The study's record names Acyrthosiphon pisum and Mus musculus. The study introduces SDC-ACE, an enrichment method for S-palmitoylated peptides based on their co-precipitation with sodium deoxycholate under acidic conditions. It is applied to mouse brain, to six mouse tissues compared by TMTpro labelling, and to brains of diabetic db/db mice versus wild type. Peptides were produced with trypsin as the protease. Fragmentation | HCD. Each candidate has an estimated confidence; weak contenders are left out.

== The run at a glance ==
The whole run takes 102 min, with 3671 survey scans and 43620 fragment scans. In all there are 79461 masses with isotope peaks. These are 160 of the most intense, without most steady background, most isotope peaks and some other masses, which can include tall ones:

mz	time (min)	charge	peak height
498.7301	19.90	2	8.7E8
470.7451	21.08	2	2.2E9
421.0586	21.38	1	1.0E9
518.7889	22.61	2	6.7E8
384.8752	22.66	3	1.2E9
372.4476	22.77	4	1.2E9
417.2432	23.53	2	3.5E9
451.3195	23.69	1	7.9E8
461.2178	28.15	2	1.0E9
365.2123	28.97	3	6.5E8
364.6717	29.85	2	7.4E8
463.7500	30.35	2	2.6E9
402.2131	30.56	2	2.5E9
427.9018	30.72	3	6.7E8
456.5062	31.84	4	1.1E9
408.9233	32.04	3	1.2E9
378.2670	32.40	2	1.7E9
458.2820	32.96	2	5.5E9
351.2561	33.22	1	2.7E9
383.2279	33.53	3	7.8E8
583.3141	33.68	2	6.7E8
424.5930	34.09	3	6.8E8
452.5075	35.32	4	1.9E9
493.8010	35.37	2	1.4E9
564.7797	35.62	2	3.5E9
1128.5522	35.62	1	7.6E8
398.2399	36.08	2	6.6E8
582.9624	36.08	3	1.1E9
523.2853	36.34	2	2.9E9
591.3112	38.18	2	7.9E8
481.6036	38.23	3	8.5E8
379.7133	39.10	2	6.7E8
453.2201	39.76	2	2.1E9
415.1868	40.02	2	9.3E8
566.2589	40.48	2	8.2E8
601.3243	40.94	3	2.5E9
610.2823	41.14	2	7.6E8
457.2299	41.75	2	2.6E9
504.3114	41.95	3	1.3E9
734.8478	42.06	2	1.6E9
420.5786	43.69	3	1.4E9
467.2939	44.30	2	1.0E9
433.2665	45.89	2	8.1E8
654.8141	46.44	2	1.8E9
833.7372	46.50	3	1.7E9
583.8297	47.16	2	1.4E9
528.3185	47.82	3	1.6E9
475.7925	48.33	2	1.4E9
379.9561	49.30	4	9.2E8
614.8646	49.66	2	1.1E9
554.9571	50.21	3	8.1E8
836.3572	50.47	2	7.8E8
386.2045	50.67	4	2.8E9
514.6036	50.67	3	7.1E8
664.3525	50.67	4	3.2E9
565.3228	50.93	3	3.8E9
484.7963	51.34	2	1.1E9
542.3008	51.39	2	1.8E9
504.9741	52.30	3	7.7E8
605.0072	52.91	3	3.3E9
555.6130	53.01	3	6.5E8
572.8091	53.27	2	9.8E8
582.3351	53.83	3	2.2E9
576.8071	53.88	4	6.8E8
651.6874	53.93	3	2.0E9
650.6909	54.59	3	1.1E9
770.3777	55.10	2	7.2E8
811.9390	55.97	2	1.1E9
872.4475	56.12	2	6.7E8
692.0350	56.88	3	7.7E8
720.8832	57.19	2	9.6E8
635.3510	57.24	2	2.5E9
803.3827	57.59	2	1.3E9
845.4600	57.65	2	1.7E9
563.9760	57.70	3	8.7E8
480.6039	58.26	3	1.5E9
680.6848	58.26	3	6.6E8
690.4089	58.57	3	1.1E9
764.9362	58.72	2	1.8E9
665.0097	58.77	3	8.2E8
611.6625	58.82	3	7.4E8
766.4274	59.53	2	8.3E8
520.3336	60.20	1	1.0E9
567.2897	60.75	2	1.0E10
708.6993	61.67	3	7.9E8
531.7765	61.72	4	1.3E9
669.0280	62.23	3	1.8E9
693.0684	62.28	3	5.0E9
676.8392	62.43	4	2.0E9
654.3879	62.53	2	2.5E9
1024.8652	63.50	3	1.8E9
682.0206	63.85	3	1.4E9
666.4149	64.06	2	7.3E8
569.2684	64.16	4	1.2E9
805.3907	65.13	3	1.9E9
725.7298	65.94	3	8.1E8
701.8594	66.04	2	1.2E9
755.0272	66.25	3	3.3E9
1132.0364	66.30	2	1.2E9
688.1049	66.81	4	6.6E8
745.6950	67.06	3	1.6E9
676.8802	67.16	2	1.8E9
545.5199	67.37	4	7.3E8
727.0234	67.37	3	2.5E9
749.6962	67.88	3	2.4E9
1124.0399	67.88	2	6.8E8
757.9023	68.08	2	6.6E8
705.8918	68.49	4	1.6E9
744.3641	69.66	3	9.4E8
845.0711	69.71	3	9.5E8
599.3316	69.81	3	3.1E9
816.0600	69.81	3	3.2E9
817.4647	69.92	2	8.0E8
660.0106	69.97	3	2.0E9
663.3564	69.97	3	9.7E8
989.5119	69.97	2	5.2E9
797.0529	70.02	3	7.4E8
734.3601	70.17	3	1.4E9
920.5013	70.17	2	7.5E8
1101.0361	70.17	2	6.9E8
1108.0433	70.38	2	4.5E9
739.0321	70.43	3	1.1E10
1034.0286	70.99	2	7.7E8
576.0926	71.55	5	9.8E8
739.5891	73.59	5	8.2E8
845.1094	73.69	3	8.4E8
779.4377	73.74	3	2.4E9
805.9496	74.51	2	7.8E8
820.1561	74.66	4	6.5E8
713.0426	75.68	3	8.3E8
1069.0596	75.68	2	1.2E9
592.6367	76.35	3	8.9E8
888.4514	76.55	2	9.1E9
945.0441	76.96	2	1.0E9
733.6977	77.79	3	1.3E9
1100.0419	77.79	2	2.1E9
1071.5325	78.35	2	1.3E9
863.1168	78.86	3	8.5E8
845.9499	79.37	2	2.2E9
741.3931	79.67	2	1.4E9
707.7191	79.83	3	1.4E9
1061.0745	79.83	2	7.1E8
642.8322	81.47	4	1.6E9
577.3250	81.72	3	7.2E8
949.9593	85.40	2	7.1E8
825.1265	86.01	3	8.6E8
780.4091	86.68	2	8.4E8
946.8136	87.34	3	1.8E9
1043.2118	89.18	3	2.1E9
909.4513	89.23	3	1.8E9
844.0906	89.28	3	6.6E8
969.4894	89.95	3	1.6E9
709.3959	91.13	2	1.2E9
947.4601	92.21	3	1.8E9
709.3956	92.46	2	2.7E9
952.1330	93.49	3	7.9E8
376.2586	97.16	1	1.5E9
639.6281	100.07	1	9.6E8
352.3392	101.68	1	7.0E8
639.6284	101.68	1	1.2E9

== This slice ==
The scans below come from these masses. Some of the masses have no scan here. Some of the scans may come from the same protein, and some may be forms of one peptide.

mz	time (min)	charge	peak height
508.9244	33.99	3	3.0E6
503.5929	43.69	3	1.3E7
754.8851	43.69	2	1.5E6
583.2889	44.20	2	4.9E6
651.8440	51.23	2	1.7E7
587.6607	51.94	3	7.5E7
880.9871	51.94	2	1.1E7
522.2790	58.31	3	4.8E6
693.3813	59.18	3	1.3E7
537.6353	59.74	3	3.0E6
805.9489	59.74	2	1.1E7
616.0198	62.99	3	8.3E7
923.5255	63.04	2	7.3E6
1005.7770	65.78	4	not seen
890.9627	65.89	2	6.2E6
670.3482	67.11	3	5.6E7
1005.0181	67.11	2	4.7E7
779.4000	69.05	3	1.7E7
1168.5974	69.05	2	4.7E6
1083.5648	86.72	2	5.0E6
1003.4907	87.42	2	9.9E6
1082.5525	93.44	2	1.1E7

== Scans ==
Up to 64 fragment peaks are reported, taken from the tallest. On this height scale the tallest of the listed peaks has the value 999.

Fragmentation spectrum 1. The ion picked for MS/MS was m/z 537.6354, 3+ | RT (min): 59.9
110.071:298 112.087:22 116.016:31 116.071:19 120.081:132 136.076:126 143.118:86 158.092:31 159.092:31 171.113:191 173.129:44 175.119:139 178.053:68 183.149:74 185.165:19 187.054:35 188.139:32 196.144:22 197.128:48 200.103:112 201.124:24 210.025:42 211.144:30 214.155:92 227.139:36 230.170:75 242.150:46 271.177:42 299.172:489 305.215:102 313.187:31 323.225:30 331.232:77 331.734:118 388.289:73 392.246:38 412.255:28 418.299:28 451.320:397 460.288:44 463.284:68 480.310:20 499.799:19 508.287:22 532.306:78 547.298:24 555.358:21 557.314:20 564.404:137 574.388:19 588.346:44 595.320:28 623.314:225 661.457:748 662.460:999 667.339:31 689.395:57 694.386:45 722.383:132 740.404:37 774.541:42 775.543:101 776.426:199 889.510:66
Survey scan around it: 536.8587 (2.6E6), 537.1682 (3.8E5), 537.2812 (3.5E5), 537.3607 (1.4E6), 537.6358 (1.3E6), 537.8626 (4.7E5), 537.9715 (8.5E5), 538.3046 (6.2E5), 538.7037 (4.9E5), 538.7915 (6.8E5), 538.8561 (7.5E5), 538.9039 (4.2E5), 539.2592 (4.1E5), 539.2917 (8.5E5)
Peptide matches:
1) (tmtpro)-SAC(cam)VLSTQAITR | secure, 99%
Source protein: Disco-interacting protein 2 homolog A (Dip2a, Q8BWT5)
Peaks accounted for: 112.087 is imm R-NH3, 158.092 is y1-NH3+, 175.119 is y1+, 305.215 is tag ion, 392.246 is b1+, 460.288 is y4+, 463.284 is b2+, 588.346 is y5+, 595.320 is a3+, 623.314 is b3+, 689.395 is y6+, 694.386 is a4+, 722.383 is b4+, 776.426 is y7+, 889.510 is y8+

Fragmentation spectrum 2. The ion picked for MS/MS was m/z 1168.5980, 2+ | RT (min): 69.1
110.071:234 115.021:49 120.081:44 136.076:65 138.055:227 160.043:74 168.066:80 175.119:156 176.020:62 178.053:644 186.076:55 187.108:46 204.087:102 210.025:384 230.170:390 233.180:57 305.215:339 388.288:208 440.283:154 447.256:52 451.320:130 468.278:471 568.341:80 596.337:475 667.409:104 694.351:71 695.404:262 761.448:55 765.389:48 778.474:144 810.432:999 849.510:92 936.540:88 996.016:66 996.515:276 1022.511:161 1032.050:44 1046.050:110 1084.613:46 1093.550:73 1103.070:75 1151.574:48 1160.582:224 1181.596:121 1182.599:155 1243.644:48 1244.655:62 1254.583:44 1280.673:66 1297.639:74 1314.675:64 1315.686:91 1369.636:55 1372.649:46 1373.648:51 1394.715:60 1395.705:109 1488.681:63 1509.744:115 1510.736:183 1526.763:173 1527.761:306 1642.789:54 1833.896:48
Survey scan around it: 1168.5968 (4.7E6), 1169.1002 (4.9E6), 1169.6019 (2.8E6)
Peptide matches:
1) (tmtpro)-YQVDPDAC(cam)FSAK(tmtpro)VNN | secure, 99%
Source protein: Non-selective voltage-gated ion channel VDAC1 (Vdac1, Q60932)
Peaks accounted for: 120.081 is imm F, 136.076 is imm Y, 305.215 is tag ion, 440.283 is a1+, 468.278 is b1+, 568.341 is a2+, 596.337 is b2+, 667.409 is a3+, 695.404 is b3+, 761.448 is y4-NH3+, 778.474 is y4+, 810.432 is b4+, 849.510 is y5+, 936.540 is y6+, 996.016 is b12++, 1022.511 is b6+, 1093.550 is b7+, 1243.644 is y8+, 1244.655 is y8+ isotope, 1314.675 is y9+, 1315.686 is y9+ isotope, 1509.744 is y11-NH3+, 1510.736 is y11-NH3+ isotope, 1526.763 is y11+, 1527.761 is y11+ isotope

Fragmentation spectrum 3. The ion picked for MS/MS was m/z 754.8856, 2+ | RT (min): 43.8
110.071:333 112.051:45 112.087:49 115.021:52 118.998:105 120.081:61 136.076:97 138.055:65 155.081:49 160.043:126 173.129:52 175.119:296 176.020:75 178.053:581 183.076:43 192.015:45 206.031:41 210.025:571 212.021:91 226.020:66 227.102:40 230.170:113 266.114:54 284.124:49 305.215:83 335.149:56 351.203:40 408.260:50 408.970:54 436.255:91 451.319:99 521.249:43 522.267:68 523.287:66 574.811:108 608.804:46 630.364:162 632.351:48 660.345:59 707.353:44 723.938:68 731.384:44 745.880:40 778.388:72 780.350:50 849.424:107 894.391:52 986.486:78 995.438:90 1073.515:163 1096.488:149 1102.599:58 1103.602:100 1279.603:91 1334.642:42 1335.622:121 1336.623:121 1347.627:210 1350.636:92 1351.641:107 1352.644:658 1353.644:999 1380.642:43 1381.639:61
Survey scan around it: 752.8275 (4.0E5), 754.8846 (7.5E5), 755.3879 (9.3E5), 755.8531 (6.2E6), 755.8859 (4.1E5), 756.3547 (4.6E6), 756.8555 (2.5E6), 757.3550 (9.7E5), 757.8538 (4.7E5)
Peptide matches:
1) (tmtpro)-MSHAATSALC(cam)R | secure, 99%
Source protein: Disco-interacting protein 2 homolog A (Dip2a, Q8BWT5)
Peaks accounted for: 110.071 is imm H, 112.087 is imm R-NH3, 175.119 is y1+, 305.215 is tag ion, 335.149 is y2+, 408.260 is a1+, 436.255 is b1+, 522.267 is b8-H2O++, 523.287 is b2+, 632.351 is a3+, 660.345 is b3+, 707.353 is y6+, 731.384 is b4+, 745.880 is precursor-H2O++, 778.388 is y7+, 849.424 is y8+, 986.486 is y9+, 1073.515 is y10+, 1334.642 is b10+

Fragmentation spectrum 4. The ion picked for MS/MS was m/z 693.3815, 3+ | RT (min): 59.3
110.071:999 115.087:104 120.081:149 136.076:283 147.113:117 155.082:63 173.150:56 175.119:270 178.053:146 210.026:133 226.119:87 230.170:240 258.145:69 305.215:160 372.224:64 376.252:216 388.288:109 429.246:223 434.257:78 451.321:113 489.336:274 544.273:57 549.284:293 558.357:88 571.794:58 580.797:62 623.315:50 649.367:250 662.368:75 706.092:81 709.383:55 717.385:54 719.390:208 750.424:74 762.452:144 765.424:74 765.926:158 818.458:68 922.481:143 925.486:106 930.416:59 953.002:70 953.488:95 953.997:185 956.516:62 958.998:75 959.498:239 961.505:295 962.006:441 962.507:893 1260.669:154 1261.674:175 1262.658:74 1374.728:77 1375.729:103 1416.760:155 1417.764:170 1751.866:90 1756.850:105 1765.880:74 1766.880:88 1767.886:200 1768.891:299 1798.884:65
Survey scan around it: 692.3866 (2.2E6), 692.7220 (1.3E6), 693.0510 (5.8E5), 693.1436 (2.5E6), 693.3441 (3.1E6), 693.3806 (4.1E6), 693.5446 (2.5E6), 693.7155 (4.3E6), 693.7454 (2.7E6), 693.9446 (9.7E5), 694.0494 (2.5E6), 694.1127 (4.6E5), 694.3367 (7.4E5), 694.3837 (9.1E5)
Peptide matches:
1) (tmtpro)-EDIGVGSYSVC(cam)K(tmtpro)R | secure, 99%
Source protein: Ribosomal protein S6 kinase alpha-2 (Rps6ka2, Q9WUT3) (or a close relative)
Peaks accounted for: 136.076 is imm Y, 175.119 is y1+, 305.215 is tag ion, 434.257 is b1+, 549.284 is b2+, 662.368 is b3+, 719.390 is b4+, 750.424 is y3-NH3+, 765.424 is y11++, 818.458 is b5+, 962.507 is b7+, 1260.669 is y8+, 1261.674 is y8+ isotope, 1416.760 is y10+, 1417.764 is y10+ isotope

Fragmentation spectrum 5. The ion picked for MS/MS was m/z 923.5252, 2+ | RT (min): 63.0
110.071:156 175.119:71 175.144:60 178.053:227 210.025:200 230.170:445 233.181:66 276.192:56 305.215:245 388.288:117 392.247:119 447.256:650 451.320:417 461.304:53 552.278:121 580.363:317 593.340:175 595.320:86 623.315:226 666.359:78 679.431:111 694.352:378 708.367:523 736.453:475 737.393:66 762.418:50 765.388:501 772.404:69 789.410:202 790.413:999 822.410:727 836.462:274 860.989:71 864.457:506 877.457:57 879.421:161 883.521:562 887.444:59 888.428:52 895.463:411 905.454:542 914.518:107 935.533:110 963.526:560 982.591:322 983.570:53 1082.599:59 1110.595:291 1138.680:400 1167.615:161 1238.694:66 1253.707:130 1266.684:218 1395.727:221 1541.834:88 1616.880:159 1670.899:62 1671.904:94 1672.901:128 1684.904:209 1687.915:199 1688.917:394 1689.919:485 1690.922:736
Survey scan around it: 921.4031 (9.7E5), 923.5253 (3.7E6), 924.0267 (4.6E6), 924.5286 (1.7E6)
Peptide matches:
1) C(cam)K(tmtpro)DGVVFGVEK(tmtpro) | secure, 99%
Source protein: Proteasome subunit alpha type-3 (Psma3, O70435)
Peaks accounted for: 305.215 is tag ion, 451.320 is y1+, 580.363 is y2+, 593.340 is b2+, 679.431 is y3+, 708.367 is b3+, 736.453 is y4+, 737.393 is a4+, 765.388 is b4+, 836.462 is a5+, 864.457 is b5+, 883.521 is y5+, 914.518 is precursor-H2O++, 935.533 is a6+, 963.526 is b6+, 982.591 is y6+, 1082.599 is a7+, 1110.595 is b7+, 1138.680 is y8+, 1167.615 is b8+, 1238.694 is a9+, 1253.707 is y9+, 1266.684 is b9+, 1395.727 is b10+

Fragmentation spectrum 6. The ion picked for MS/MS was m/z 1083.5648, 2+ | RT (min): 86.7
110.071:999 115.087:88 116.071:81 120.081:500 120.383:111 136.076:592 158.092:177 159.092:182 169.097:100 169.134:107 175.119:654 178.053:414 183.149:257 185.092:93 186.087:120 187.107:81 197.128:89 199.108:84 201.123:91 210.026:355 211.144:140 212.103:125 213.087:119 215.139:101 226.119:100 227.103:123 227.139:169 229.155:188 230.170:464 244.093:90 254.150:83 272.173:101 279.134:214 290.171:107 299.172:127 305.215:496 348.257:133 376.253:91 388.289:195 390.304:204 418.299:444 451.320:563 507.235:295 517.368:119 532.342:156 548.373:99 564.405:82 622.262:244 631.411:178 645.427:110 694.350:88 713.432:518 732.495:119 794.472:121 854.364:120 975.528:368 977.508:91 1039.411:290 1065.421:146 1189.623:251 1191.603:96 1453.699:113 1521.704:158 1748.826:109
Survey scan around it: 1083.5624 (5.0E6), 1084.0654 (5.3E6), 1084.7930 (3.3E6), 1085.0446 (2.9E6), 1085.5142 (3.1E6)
Peptide matches:
1) (tmtpro)-INLGC(cam)DVDFDIAGPSIR | probable, 85%
2) other | outside chance, 15%
Source protein: Non-selective voltage-gated ion channel VDAC1 (Vdac1, Q60932)
Peaks accounted for: 120.081 is imm F, 158.092 is y1-NH3+, 175.119 is y1+, 226.119 is internal-AGP, 305.215 is tag ion, 390.304 is a1+, 418.299 is b1+, 532.342 is b2+, 645.427 is b3+, 713.432 is y7+, 975.528 is y9+, 977.508 is b6+, 1189.623 is y11+, 1191.603 is b8+, 1453.699 is b10+, 1521.704 is y14+, 1748.826 is y16+

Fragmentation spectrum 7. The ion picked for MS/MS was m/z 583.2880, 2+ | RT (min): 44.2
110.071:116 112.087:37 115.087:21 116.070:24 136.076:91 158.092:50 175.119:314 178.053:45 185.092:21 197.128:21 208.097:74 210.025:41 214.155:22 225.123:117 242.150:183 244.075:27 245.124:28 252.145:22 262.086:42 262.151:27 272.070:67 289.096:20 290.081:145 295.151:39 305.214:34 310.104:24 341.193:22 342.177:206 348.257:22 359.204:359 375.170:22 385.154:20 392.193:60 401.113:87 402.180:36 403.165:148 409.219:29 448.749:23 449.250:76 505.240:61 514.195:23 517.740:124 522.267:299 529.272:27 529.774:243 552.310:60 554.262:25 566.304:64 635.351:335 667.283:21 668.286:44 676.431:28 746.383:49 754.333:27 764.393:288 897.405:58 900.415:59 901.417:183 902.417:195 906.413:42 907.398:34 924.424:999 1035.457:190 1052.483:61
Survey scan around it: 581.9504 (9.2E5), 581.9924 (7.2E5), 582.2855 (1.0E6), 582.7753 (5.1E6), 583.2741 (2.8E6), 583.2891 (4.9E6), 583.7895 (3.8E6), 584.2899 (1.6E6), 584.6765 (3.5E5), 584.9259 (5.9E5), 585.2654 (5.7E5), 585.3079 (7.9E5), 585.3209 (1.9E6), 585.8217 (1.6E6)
Peptide matches:
1) LQC(cam)ELYPSR | secure, 99%
Source protein: Disco-interacting protein 2 homolog A (Dip2a, Q8BWT5)
Peaks accounted for: 112.087 is imm R-NH3, 136.076 is imm Y, 158.092 is y1-NH3+, 175.119 is y1+, 185.092 is internal-PS, 214.155 is a2+, 225.123 is b2-NH3+, 242.150 is b2+, 245.124 is y2-NH3+, 262.086 is internal-C(cam)E-CO, 262.151 is y2+, 272.070 is internal-C(cam)E-H2O, 289.096 is internal-QC(cam), 290.081 is internal-C(cam)E, 341.193 is y3-H2O+, 342.177 is y3-NH3+, 359.204 is y3+, 385.154 is b3-NH3+, 402.180 is b3+, 403.165 is internal-C(cam)EL, 505.240 is y4-NH3+, 514.195 is b4-NH3+, 517.740 is y8-H2O++, 522.267 is y4+, 635.351 is y5+, 746.383 is y6-H2O+, 764.393 is y6+, 906.413 is y7-H2O+, 907.398 is y7-NH3+, 924.424 is y7+, 1035.457 is y8-NH3+, 1052.483 is y8+

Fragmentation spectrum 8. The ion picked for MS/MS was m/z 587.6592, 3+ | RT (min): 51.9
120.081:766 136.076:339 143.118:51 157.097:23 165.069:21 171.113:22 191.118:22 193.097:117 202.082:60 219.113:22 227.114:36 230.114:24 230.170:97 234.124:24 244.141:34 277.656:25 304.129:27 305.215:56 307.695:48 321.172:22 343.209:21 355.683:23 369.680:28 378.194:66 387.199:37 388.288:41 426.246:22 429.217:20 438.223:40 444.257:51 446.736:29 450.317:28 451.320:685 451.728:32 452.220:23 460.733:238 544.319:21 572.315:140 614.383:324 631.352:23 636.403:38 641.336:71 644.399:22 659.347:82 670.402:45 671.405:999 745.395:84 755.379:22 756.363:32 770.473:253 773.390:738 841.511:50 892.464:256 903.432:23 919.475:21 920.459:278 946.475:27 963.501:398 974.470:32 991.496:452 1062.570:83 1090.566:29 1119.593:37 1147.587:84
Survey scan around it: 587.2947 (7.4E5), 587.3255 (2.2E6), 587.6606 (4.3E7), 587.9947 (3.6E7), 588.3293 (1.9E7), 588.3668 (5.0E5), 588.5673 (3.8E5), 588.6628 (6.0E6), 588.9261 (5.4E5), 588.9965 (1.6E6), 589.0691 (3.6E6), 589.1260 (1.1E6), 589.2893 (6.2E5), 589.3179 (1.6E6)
Peptide matches:
1) SRVTQSNFAVGYK(tmtpro) | secure, 99%
Source protein: Non-selective voltage-gated ion channel VDAC1 (Vdac1, Q60932)
Peaks accounted for: 120.081 is imm F, 136.076 is imm Y, 143.118 is internal-AV-CO, 157.097 is internal-VG, 171.113 is internal-AV, 191.118 is internal-FA-CO, 202.082 is internal-SN, 219.113 is internal-FA, 227.114 is b2-NH3+, 230.114 is internal-TQ, 244.141 is b2+, 277.656 is b5-H2O++, 305.215 is tag ion, 307.695 is y2++, 321.172 is b6-H2O++, 343.209 is b3+, 378.194 is b7-H2O++, 387.199 is b7++, 426.246 is b4-H2O+, 444.257 is b4+, 451.320 is y1+, 451.728 is b8-H2O++, 452.220 is b8-NH3++, 460.733 is b8++, 544.319 is a5+, 572.315 is b5+, 614.383 is y2+, 631.352 is a6+, 641.336 is b6-H2O+, 659.347 is b6+, 671.405 is y3+, 745.395 is a7+, 755.379 is b7-H2O+, 756.363 is b7-NH3+, 770.473 is y4+, 773.390 is b7+, 841.511 is y5+, 892.464 is a8+, 903.432 is b8-NH3+, 920.459 is b8+, 963.501 is a9+, 974.470 is b9-NH3+, 991.496 is b9+, 1062.570 is a10+, 1090.566 is b10+, 1119.593 is a11+, 1147.587 is b11+

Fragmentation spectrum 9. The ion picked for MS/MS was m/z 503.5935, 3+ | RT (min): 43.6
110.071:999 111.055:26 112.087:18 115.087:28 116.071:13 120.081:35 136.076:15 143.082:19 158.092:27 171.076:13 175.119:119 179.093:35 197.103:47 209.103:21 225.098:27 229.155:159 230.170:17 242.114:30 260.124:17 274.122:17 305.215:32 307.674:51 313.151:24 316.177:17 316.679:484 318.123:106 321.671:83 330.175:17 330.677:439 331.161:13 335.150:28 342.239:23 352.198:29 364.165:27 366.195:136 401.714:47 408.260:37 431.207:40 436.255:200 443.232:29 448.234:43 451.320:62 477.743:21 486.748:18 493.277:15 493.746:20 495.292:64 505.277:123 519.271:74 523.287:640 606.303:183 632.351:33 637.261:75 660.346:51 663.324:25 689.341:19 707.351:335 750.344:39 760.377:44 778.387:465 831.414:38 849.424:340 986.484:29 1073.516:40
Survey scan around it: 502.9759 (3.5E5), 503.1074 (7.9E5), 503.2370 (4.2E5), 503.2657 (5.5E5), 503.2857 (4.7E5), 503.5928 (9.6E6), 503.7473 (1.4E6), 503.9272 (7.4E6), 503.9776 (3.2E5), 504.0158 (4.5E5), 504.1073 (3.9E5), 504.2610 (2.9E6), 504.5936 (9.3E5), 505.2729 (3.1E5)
Same neutral mass as scan 3, in a different charge state and at about the same time. Recurring here: scan 3's b3+, y1+, y2+, y6+, y7+, y8+, y9+ and y10+.
Peptide matches:
1) (tmtpro)-MSHAATSALC(cam)R | secure, 99%
Source protein: Disco-interacting protein 2 homolog A (Dip2a, Q8BWT5)
Peaks accounted for: 110.071 is imm H, 112.087 is imm R-NH3, 115.087 is internal-AA-CO, 143.082 is internal-AA, 158.092 is y1-NH3+, 175.119 is y1+, 197.103 is internal-SH-CO, 209.103 is internal-HA, 225.098 is internal-SH, 242.114 is internal-ATS-H2O, 260.124 is internal-ATS, 274.122 is internal-LC(cam), 305.215 is tag ion, 318.123 is y2-NH3+, 321.671 is b3-H2O++, 330.677 is b3++, 331.161 is internal-AATS, 335.150 is y2+, 366.195 is b4++, 401.714 is b5++, 408.260 is a1+, 431.207 is y3-NH3+, 436.255 is b1+, 443.232 is b6-H2O++, 448.234 is y3+, 486.748 is b7-H2O++, 493.746 is y9++, 495.292 is a2+, 505.277 is b2-H2O+, 519.271 is y4+, 523.287 is b2+, 606.303 is y5+, 632.351 is a3+, 660.346 is b3+, 689.341 is y6-H2O+, 707.351 is y6+, 760.377 is y7-H2O+, 778.387 is y7+, 831.414 is y8-H2O+, 849.424 is y8+, 986.484 is y9+, 1073.516 is y10+

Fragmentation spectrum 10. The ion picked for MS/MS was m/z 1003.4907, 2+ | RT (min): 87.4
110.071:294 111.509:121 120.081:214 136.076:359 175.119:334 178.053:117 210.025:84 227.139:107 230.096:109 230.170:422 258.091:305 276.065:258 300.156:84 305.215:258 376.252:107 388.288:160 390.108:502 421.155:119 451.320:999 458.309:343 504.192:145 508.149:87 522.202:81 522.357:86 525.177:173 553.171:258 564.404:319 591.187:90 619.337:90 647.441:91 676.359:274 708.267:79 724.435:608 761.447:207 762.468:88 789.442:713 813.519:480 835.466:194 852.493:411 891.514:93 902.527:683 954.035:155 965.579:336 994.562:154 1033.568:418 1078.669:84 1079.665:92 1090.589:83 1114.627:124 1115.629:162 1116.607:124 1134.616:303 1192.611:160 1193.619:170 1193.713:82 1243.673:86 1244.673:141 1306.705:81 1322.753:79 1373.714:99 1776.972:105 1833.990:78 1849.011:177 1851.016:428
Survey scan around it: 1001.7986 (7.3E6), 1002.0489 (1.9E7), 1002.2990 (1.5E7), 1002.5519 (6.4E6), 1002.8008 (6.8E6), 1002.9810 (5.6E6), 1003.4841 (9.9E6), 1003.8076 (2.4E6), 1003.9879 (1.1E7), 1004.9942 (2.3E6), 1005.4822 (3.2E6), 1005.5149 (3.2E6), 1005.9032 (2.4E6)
Peptide matches:
1) (tmtpro)-AENGLLMTPC(cam)YTANF | secure, 99%
Source protein: Ribosomal protein S6 kinase alpha-2 (Rps6ka2, Q9WUT3) (or a close relative)
Peaks accounted for: 120.081 is imm F, 136.076 is imm Y, 305.215 is tag ion, 376.252 is b1+, 421.155 is internal-PC(cam)Y, 522.202 is internal-TPC(cam)Y, 619.337 is b3+, 676.359 is b4+, 761.447 is a5+, 789.442 is b5+, 902.527 is b6+, 1033.568 is b7+, 1116.607 is b8-H2O+, 1134.616 is b8+

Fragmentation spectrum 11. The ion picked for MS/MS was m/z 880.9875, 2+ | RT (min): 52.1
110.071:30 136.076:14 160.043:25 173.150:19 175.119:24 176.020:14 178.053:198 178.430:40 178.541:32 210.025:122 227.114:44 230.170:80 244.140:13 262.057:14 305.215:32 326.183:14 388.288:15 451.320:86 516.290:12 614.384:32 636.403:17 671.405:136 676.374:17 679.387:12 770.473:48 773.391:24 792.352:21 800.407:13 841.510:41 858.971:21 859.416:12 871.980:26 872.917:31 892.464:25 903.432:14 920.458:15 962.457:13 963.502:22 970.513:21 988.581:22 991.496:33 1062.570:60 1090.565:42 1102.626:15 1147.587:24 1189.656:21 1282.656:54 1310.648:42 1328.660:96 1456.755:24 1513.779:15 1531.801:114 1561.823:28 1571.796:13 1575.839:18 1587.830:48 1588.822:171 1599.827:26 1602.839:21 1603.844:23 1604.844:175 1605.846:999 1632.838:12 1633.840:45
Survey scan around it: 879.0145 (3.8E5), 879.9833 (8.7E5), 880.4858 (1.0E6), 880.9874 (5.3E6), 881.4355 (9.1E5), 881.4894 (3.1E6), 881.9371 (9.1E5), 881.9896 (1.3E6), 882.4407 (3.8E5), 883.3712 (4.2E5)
The same neutral mass as scan 8, in a different charge state and at about the same time. The peaks in common include that scan's b9+, b10+, b11+, y1+, y2+, y3+, y4+ and y5+.
Peptide matches:
1) SRVTQSNFAVGYK(tmtpro) | secure, 99%
Source protein: Non-selective voltage-gated ion channel VDAC1 (Vdac1, Q60932)
Peaks accounted for: 136.076 is imm Y, 227.114 is b2-NH3+, 244.140 is b2+, 305.215 is tag ion, 326.183 is b3-NH3+, 451.320 is y1+, 614.384 is y2+, 671.405 is y3+, 770.473 is y4+, 773.391 is b7+, 841.510 is y5+, 871.980 is precursor-H2O++, 892.464 is a8+, 903.432 is b8-NH3+, 920.458 is b8+, 963.502 is a9+, 988.581 is y6+, 991.496 is b9+, 1062.570 is a10+, 1090.565 is b10+, 1102.626 is y7+, 1147.587 is b11+, 1189.656 is y8+, 1282.656 is a12+, 1310.648 is b12+

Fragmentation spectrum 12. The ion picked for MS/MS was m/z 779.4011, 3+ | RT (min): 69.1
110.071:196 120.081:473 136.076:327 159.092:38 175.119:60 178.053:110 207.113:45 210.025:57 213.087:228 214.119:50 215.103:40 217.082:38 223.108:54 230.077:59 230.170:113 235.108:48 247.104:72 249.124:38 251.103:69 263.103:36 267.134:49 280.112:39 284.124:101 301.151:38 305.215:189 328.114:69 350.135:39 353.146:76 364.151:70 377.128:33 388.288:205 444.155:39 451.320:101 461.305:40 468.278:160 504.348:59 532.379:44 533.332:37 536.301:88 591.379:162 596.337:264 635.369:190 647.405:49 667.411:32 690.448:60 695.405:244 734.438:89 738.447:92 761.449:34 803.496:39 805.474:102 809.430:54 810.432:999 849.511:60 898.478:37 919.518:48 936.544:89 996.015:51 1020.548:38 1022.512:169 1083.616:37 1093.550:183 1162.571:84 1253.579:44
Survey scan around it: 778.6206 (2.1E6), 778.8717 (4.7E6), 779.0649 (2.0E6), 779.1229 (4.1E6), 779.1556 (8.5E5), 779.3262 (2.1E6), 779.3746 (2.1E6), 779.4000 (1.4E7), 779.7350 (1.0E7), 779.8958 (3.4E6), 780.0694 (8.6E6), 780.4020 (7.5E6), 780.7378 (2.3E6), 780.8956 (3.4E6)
The same neutral mass as scan 2, in a different charge state and at about the same time. Recurring here: that scan's b2+, b3+, b4+, b6+, b7+, b12++, y5+ and y6+.
Peptide matches:
1) (tmtpro)-YQVDPDAC(cam)FSAK(tmtpro)VNN | secure, 99%
Source protein: Non-selective voltage-gated ion channel VDAC1 (Vdac1, Q60932)
Peaks accounted for: 120.081 is imm F, 136.076 is imm Y, 207.113 is internal-FS-CO, 213.087 is internal-DP, 214.119 is internal-VN, 215.103 is internal-VD, 230.077 is y2-NH3+, 235.108 is internal-FS, 247.104 is y2+, 284.124 is internal-PDA, 305.215 is tag ion, 328.114 is internal-DPD, 444.155 is internal-PDAC(cam), 468.278 is b1+, 504.348 is internal-AK(tmtpro), 532.379 is internal-K(tmtpro)V, 591.379 is internal-SAK(tmtpro), 596.337 is b2+, 667.411 is a3+, 690.448 is internal-SAK(tmtpro)V, 695.405 is b3+, 738.447 is internal-FSAK(tmtpro), 761.449 is y4-NH3+, 810.432 is b4+, 849.511 is y5+, 919.518 is y6-NH3+, 936.544 is y6+, 996.015 is b12++, 1022.512 is b6+, 1083.616 is y7+, 1093.550 is b7+, 1253.579 is b8+

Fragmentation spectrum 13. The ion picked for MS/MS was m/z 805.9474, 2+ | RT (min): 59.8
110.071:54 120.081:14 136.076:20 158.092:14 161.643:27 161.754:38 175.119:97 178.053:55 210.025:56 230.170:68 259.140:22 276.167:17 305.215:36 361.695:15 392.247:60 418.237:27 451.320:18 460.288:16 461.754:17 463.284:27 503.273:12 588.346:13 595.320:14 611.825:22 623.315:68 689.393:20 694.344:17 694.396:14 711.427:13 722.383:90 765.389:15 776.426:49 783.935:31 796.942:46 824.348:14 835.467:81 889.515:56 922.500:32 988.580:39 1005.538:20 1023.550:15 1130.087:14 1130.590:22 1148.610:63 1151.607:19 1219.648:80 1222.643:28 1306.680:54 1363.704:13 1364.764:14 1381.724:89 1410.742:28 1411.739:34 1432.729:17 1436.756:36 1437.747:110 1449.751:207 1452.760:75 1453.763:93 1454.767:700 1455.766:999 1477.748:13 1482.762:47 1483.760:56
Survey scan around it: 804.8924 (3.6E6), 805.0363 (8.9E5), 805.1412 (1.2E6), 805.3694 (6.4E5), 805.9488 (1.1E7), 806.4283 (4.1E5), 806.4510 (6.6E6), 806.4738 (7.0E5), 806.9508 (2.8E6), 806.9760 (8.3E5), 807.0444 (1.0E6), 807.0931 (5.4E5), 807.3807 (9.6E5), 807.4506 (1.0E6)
The same neutral mass as scan 1, in a different charge state and at about the same time. Shared peaks include scan 1's b3+, b4+, y1+, y4+, y5+, y6+, y7+ and y8+.
Peptide matches:
1) (tmtpro)-SAC(cam)VLSTQAITR | secure, 99%
Source protein: Disco-interacting protein 2 homolog A (Dip2a, Q8BWT5)
Peaks accounted for: 158.092 is y1-NH3+, 175.119 is y1+, 259.140 is y2-NH3+, 276.167 is y2+, 305.215 is tag ion, 392.247 is b1+, 460.288 is y4+, 463.284 is b2+, 588.346 is y5+, 595.320 is a3+, 623.315 is b3+, 689.393 is y6+, 722.383 is b4+, 776.426 is y7+, 796.942 is precursor-H2O++, 835.467 is b5+, 889.515 is y8+, 922.500 is b6+, 988.580 is y9+, 1005.538 is b7-H2O+, 1023.550 is b7+, 1130.590 is y10-H2O+, 1148.610 is y10+, 1151.607 is b8+, 1219.648 is y11+, 1222.643 is b9+

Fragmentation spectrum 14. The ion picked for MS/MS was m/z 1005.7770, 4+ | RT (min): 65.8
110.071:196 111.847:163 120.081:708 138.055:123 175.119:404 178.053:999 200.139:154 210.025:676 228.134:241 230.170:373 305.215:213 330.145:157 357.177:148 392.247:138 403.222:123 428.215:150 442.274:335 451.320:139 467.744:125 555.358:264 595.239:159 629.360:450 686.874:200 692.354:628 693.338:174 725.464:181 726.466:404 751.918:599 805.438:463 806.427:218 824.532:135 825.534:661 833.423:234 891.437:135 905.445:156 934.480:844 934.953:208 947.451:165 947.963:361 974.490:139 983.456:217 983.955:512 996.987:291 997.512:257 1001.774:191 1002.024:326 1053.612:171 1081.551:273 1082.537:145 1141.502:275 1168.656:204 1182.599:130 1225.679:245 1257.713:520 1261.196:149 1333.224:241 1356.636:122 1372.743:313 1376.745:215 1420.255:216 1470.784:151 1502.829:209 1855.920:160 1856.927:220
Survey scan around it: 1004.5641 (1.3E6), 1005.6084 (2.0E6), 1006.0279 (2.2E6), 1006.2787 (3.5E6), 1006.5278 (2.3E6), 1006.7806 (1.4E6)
Peptide matches:
1) (tmtpro)-SENGLEFTSSGSANTETTK(tmtpro)VNGSLETK(tmtpro)YR | probable, 90%
Source protein: Non-selective voltage-gated ion channel VDAC1 (Vdac1, Q60932)
Peaks accounted for: 120.081 is imm F, 175.119 is y1+, 305.215 is tag ion, 392.247 is b1+, 629.360 is y8++, 692.354 is b4+, 805.438 is b5+, 934.480 is b6+, 1081.551 is b7+, 1182.599 is b8+, 1257.713 is y8+

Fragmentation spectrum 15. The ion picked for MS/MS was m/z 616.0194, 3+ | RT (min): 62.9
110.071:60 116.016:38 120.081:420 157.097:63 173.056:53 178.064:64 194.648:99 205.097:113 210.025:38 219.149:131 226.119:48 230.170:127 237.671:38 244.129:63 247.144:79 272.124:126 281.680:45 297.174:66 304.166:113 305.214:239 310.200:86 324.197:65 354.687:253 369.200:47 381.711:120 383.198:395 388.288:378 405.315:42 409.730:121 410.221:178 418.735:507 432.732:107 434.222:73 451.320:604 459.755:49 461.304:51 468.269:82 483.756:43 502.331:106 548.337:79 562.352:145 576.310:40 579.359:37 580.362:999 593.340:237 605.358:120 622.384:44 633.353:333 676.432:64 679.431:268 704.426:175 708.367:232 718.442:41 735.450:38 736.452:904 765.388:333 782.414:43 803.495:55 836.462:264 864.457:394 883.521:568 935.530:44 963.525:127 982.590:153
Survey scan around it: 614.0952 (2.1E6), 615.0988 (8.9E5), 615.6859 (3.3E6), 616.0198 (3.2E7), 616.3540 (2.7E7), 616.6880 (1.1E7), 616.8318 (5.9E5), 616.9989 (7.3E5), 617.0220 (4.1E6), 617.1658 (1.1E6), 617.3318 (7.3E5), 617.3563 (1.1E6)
Same neutral mass as scan 5, in a different charge state and at about the same time. The peaks in common include that scan's b5+, b6+, y1+, y2+, y3+, y4+, y5+ and y6+.
Peptide matches:
1) C(cam)K(tmtpro)DGVVFGVEK(tmtpro) | secure, 99%
Source protein: Proteasome subunit alpha type-3 (Psma3, O70435)
Peaks accounted for: 120.081 is imm F, 157.097 is internal-GV, 173.056 is internal-DG, 205.097 is internal-FG, 219.149 is internal-VF-CO, 247.144 is internal-VF, 272.124 is internal-DGV, 281.680 is y2-H2O++, 297.174 is b2++, 304.166 is internal-VFG, 305.214 is tag ion, 354.687 is b3++, 383.198 is b4++, 432.732 is b5++, 451.320 is y1+, 548.337 is internal-K(tmtpro)D, 562.352 is y2-H2O+, 576.310 is b2-NH3+, 580.362 is y2+, 593.340 is b2+, 605.358 is internal-K(tmtpro)DG, 679.431 is y3+, 704.426 is internal-K(tmtpro)DGV, 708.367 is b3+, 718.442 is y4-H2O+, 736.452 is y4+, 765.388 is b4+, 836.462 is a5+, 864.457 is b5+, 883.521 is y5+, 935.530 is a6+, 963.525 is b6+, 982.590 is y6+

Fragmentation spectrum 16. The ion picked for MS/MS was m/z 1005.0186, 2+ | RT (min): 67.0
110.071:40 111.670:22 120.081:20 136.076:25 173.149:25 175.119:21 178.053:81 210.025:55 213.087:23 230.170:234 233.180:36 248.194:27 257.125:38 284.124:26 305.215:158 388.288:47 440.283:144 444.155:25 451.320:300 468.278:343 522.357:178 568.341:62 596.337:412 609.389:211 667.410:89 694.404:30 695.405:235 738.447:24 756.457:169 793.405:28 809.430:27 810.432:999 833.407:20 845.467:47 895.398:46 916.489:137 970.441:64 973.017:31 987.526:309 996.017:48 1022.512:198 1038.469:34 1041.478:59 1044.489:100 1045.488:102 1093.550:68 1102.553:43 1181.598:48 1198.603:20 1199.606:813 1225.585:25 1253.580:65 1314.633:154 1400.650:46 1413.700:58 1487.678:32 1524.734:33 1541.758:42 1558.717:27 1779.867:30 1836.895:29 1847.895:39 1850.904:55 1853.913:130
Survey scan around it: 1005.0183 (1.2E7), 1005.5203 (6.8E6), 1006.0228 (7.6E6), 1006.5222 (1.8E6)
Against scan 2, the neutral mass is about 327.16 Da lighter. Shared peaks include that scan's b1+, b2+, b3+, b4+, b6+ and b7+. Shifted by that mass: that scan's y4+ to 451.320 (y1+ here), y5+ to 522.357 (y2+ here), y6+ to 609.389 (y3+ here), y8+ to 916.489 (y5+ here), y9+ to 987.526 (y6+ here).
Peptide matches:
1) (tmtpro)-YQVDPDAC(cam)FSAK(tmtpro) | secure, 99%
Source protein: Non-selective voltage-gated ion channel VDAC1 (Vdac1, Q60932)
Peaks accounted for: 120.081 is imm F, 136.076 is imm Y, 213.087 is internal-DP, 284.124 is internal-PDA, 305.215 is tag ion, 440.283 is a1+, 444.155 is internal-PDAC(cam), 451.320 is y1+, 468.278 is b1+, 522.357 is y2+, 568.341 is a2+, 596.337 is b2+, 609.389 is y3+, 667.410 is a3+, 695.405 is b3+, 738.447 is y4-H2O+, 756.457 is y4+, 793.405 is b4-NH3+, 810.432 is b4+, 916.489 is y5+, 987.526 is y6+, 996.017 is precursor-H2O++, 1022.512 is b6+, 1093.550 is b7+, 1102.553 is y7+, 1181.598 is y8-H2O+, 1199.606 is y8+, 1225.585 is a8+, 1253.580 is b8+, 1314.633 is y9+, 1400.650 is b9+, 1413.700 is y10+, 1487.678 is b10+, 1524.734 is y11-NH3+, 1541.758 is y11+, 1558.717 is b11+

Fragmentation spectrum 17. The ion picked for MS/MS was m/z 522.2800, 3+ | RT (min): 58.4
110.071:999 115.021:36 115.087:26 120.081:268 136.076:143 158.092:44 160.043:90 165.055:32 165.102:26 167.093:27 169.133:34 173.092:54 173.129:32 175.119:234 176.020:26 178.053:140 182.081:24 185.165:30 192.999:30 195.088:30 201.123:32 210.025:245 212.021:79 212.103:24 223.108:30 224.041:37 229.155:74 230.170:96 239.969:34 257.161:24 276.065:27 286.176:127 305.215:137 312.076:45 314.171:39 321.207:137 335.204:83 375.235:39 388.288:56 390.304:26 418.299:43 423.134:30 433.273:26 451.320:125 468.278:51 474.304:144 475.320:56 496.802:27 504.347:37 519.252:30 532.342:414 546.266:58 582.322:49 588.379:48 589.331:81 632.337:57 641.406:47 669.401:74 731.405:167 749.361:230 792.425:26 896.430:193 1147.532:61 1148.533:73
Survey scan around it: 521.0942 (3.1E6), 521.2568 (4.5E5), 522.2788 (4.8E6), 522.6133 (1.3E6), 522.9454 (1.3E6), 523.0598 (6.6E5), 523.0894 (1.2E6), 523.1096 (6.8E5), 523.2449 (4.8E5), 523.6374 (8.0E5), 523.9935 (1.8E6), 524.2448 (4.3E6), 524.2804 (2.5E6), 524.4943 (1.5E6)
Peptide matches:
1) (tmtpro)-LGGHFC(cam)DVTVR | secure, 99%
Source protein: Zinc finger and BTB domain-containing protein 45 (Zbtb45, Q52KG4)
Peaks accounted for: 110.071 is imm H, 120.081 is imm F, 158.092 is y1-NH3+, 167.093 is internal-GH-CO, 173.129 is internal-VT-CO, 175.119 is y1+, 195.088 is internal-GH, 201.123 is internal-VT, 257.161 is y2-NH3+, 276.065 is internal-C(cam)D, 305.215 is tag ion, 335.204 is b4++, 375.235 is y3+, 390.304 is a1+, 418.299 is b1+, 423.134 is internal-FC(cam)D, 474.304 is y4+, 475.320 is b2+, 504.347 is a3+, 532.342 is b3+, 546.266 is b7++, 589.331 is y5+, 641.406 is a4+, 669.401 is b4+, 749.361 is y6+, 896.430 is y7+, 1147.532 is y10+, 1148.533 is y10+ isotope

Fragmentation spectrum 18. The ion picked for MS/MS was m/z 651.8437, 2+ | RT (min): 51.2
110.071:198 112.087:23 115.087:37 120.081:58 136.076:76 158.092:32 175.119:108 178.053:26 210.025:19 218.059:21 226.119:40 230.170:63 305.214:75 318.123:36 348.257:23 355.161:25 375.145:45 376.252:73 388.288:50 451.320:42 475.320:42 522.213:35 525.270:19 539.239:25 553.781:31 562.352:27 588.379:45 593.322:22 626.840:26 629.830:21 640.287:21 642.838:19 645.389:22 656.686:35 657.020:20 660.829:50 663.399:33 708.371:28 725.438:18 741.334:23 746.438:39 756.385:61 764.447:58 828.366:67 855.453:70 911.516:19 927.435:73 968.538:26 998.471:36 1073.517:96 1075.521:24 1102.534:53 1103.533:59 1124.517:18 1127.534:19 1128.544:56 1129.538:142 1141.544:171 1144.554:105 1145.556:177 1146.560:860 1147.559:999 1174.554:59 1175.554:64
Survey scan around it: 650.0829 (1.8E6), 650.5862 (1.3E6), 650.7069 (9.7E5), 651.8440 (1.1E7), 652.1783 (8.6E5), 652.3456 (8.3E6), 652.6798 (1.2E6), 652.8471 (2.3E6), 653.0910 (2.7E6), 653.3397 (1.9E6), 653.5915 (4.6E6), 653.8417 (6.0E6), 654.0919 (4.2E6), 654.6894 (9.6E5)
Peptide matches:
1) (tmtpro)-AVSTTFGC(cam)R | secure, 99%
Source protein: Disco-interacting protein 2 homolog A (Dip2a, Q8BWT5)
Peaks accounted for: 112.087 is imm R-NH3, 120.081 is imm F, 158.092 is y1-NH3+, 175.119 is y1+, 305.214 is tag ion, 318.123 is y2-NH3+, 348.257 is a1+, 375.145 is y3-NH3+, 376.252 is b1+, 475.320 is b2+, 522.213 is y4-NH3+, 539.239 is y4+, 562.352 is b3+, 640.287 is y5+, 642.838 is precursor-H2O++, 645.389 is b4-H2O+, 663.399 is b4+, 741.334 is y6+, 746.438 is b5-H2O+, 764.447 is b5+, 828.366 is y7+, 911.516 is b6+, 927.435 is y8+, 968.538 is b7+

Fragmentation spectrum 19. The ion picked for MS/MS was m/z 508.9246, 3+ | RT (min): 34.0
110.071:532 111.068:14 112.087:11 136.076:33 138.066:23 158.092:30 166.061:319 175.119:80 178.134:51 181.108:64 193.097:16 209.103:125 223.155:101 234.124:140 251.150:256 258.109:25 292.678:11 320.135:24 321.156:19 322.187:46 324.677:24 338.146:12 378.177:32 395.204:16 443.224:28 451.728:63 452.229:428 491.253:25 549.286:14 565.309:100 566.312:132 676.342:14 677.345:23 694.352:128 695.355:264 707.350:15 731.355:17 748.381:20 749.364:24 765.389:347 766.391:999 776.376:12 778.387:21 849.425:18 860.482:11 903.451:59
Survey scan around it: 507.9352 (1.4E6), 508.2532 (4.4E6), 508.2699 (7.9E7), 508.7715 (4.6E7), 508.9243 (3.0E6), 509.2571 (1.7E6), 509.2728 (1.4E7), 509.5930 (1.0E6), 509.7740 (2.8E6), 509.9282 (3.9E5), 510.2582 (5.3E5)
Against scan 9, the neutral mass is about 15.99 Da heavier. Shared peaks include that scan's y1+, y6+, y7+ and y8+. Shifted by that mass: scan 9's b3+ to 676.342.
Peptide matches:
1) (tmtpro)-M(ox)SHAATSALC(cam)R | probable, 90%
Source protein: Disco-interacting protein 2 homolog A (Dip2a, Q8BWT5)
Peaks accounted for: 110.071 is imm H, 112.087 is imm R-NH3, 158.092 is y1-NH3+, 175.119 is y1+, 676.342 is b3+, 707.350 is y6+, 778.387 is y7+, 849.425 is y8+

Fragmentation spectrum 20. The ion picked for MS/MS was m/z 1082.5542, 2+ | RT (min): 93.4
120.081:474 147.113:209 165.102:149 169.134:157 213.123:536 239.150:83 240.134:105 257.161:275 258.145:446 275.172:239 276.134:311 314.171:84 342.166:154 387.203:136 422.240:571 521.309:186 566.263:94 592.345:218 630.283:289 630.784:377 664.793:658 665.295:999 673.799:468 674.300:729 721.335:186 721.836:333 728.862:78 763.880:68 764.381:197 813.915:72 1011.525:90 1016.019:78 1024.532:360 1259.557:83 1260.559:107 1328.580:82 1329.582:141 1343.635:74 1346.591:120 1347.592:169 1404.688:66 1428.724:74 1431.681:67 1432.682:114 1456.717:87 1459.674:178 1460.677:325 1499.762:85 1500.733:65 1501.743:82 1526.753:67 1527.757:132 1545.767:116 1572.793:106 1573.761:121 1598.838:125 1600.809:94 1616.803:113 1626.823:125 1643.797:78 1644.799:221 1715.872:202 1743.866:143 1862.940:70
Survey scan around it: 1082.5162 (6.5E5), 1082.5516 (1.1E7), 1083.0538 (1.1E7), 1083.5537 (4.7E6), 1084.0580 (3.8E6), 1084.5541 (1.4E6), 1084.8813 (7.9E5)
Peptide matches: unassigned

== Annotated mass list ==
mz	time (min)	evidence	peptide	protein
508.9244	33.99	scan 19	(tmtpro)-M(ox)SHAATSALC(cam)R	Dip2a
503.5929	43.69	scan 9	(tmtpro)-MSHAATSALC(cam)R	Dip2a
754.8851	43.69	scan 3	(tmtpro)-MSHAATSALC(cam)R	Dip2a
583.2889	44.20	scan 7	LQC(cam)ELYPSR	Dip2a
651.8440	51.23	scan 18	(tmtpro)-AVSTTFGC(cam)R	Dip2a
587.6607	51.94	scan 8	SRVTQSNFAVGYK(tmtpro)	Vdac1
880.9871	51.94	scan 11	SRVTQSNFAVGYK(tmtpro)	Vdac1
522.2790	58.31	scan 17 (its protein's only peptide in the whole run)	(tmtpro)-LGGHFC(cam)DVTVR	Zbtb45 (rests on one peptide)
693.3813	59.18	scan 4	(tmtpro)-EDIGVGSYSVC(cam)K(tmtpro)R	Rps6ka2 (or a close relative)
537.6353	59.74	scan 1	(tmtpro)-SAC(cam)VLSTQAITR	Dip2a
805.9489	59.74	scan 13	(tmtpro)-SAC(cam)VLSTQAITR	Dip2a
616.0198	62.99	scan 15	C(cam)K(tmtpro)DGVVFGVEK(tmtpro)	Psma3
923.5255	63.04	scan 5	C(cam)K(tmtpro)DGVVFGVEK(tmtpro)	Psma3
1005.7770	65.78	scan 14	(tmtpro)-SENGLEFTSSGSANTETTK(tmtpro)VNGSLETK(tmtpro)YR	Vdac1
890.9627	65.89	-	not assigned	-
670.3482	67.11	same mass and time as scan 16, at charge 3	(tmtpro)-YQVDPDAC(cam)FSAK(tmtpro)	Vdac1
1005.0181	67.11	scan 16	(tmtpro)-YQVDPDAC(cam)FSAK(tmtpro)	Vdac1
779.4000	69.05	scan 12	(tmtpro)-YQVDPDAC(cam)FSAK(tmtpro)VNN	Vdac1
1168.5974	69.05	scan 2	(tmtpro)-YQVDPDAC(cam)FSAK(tmtpro)VNN	Vdac1
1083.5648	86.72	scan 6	(tmtpro)-INLGC(cam)DVDFDIAGPSIR	Vdac1
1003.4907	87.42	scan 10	(tmtpro)-AENGLLMTPC(cam)YTANF	Rps6ka2 (or a close relative)
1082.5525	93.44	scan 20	not assigned	-

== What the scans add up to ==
- Scans 1, 3, 7, 9, 13, 18 and 19: 4 peptides of Disco-interacting protein 2 homolog A (Dip2a, Q8BWT5). These scans cover residues 1048-1059, 1119-1129, 1133-1141 and 1259-1267 of its 1523 residues.
- Scans 2, 6, 8, 11, 12, 14 and 16: 5 peptides of Non-selective voltage-gated ion channel VDAC1 (Vdac1, Q60932). These scans cover residues 48-76, 136-152, 175-187 and 238-252 of its 296 residues.
- Scans 4 and 10: 2 peptides of Ribosomal protein S6 kinase alpha-2 (Rps6ka2, Q9WUT3). These scans cover residues 419-431 and 563-577 of its 733 residues. Each could also come from a close relative.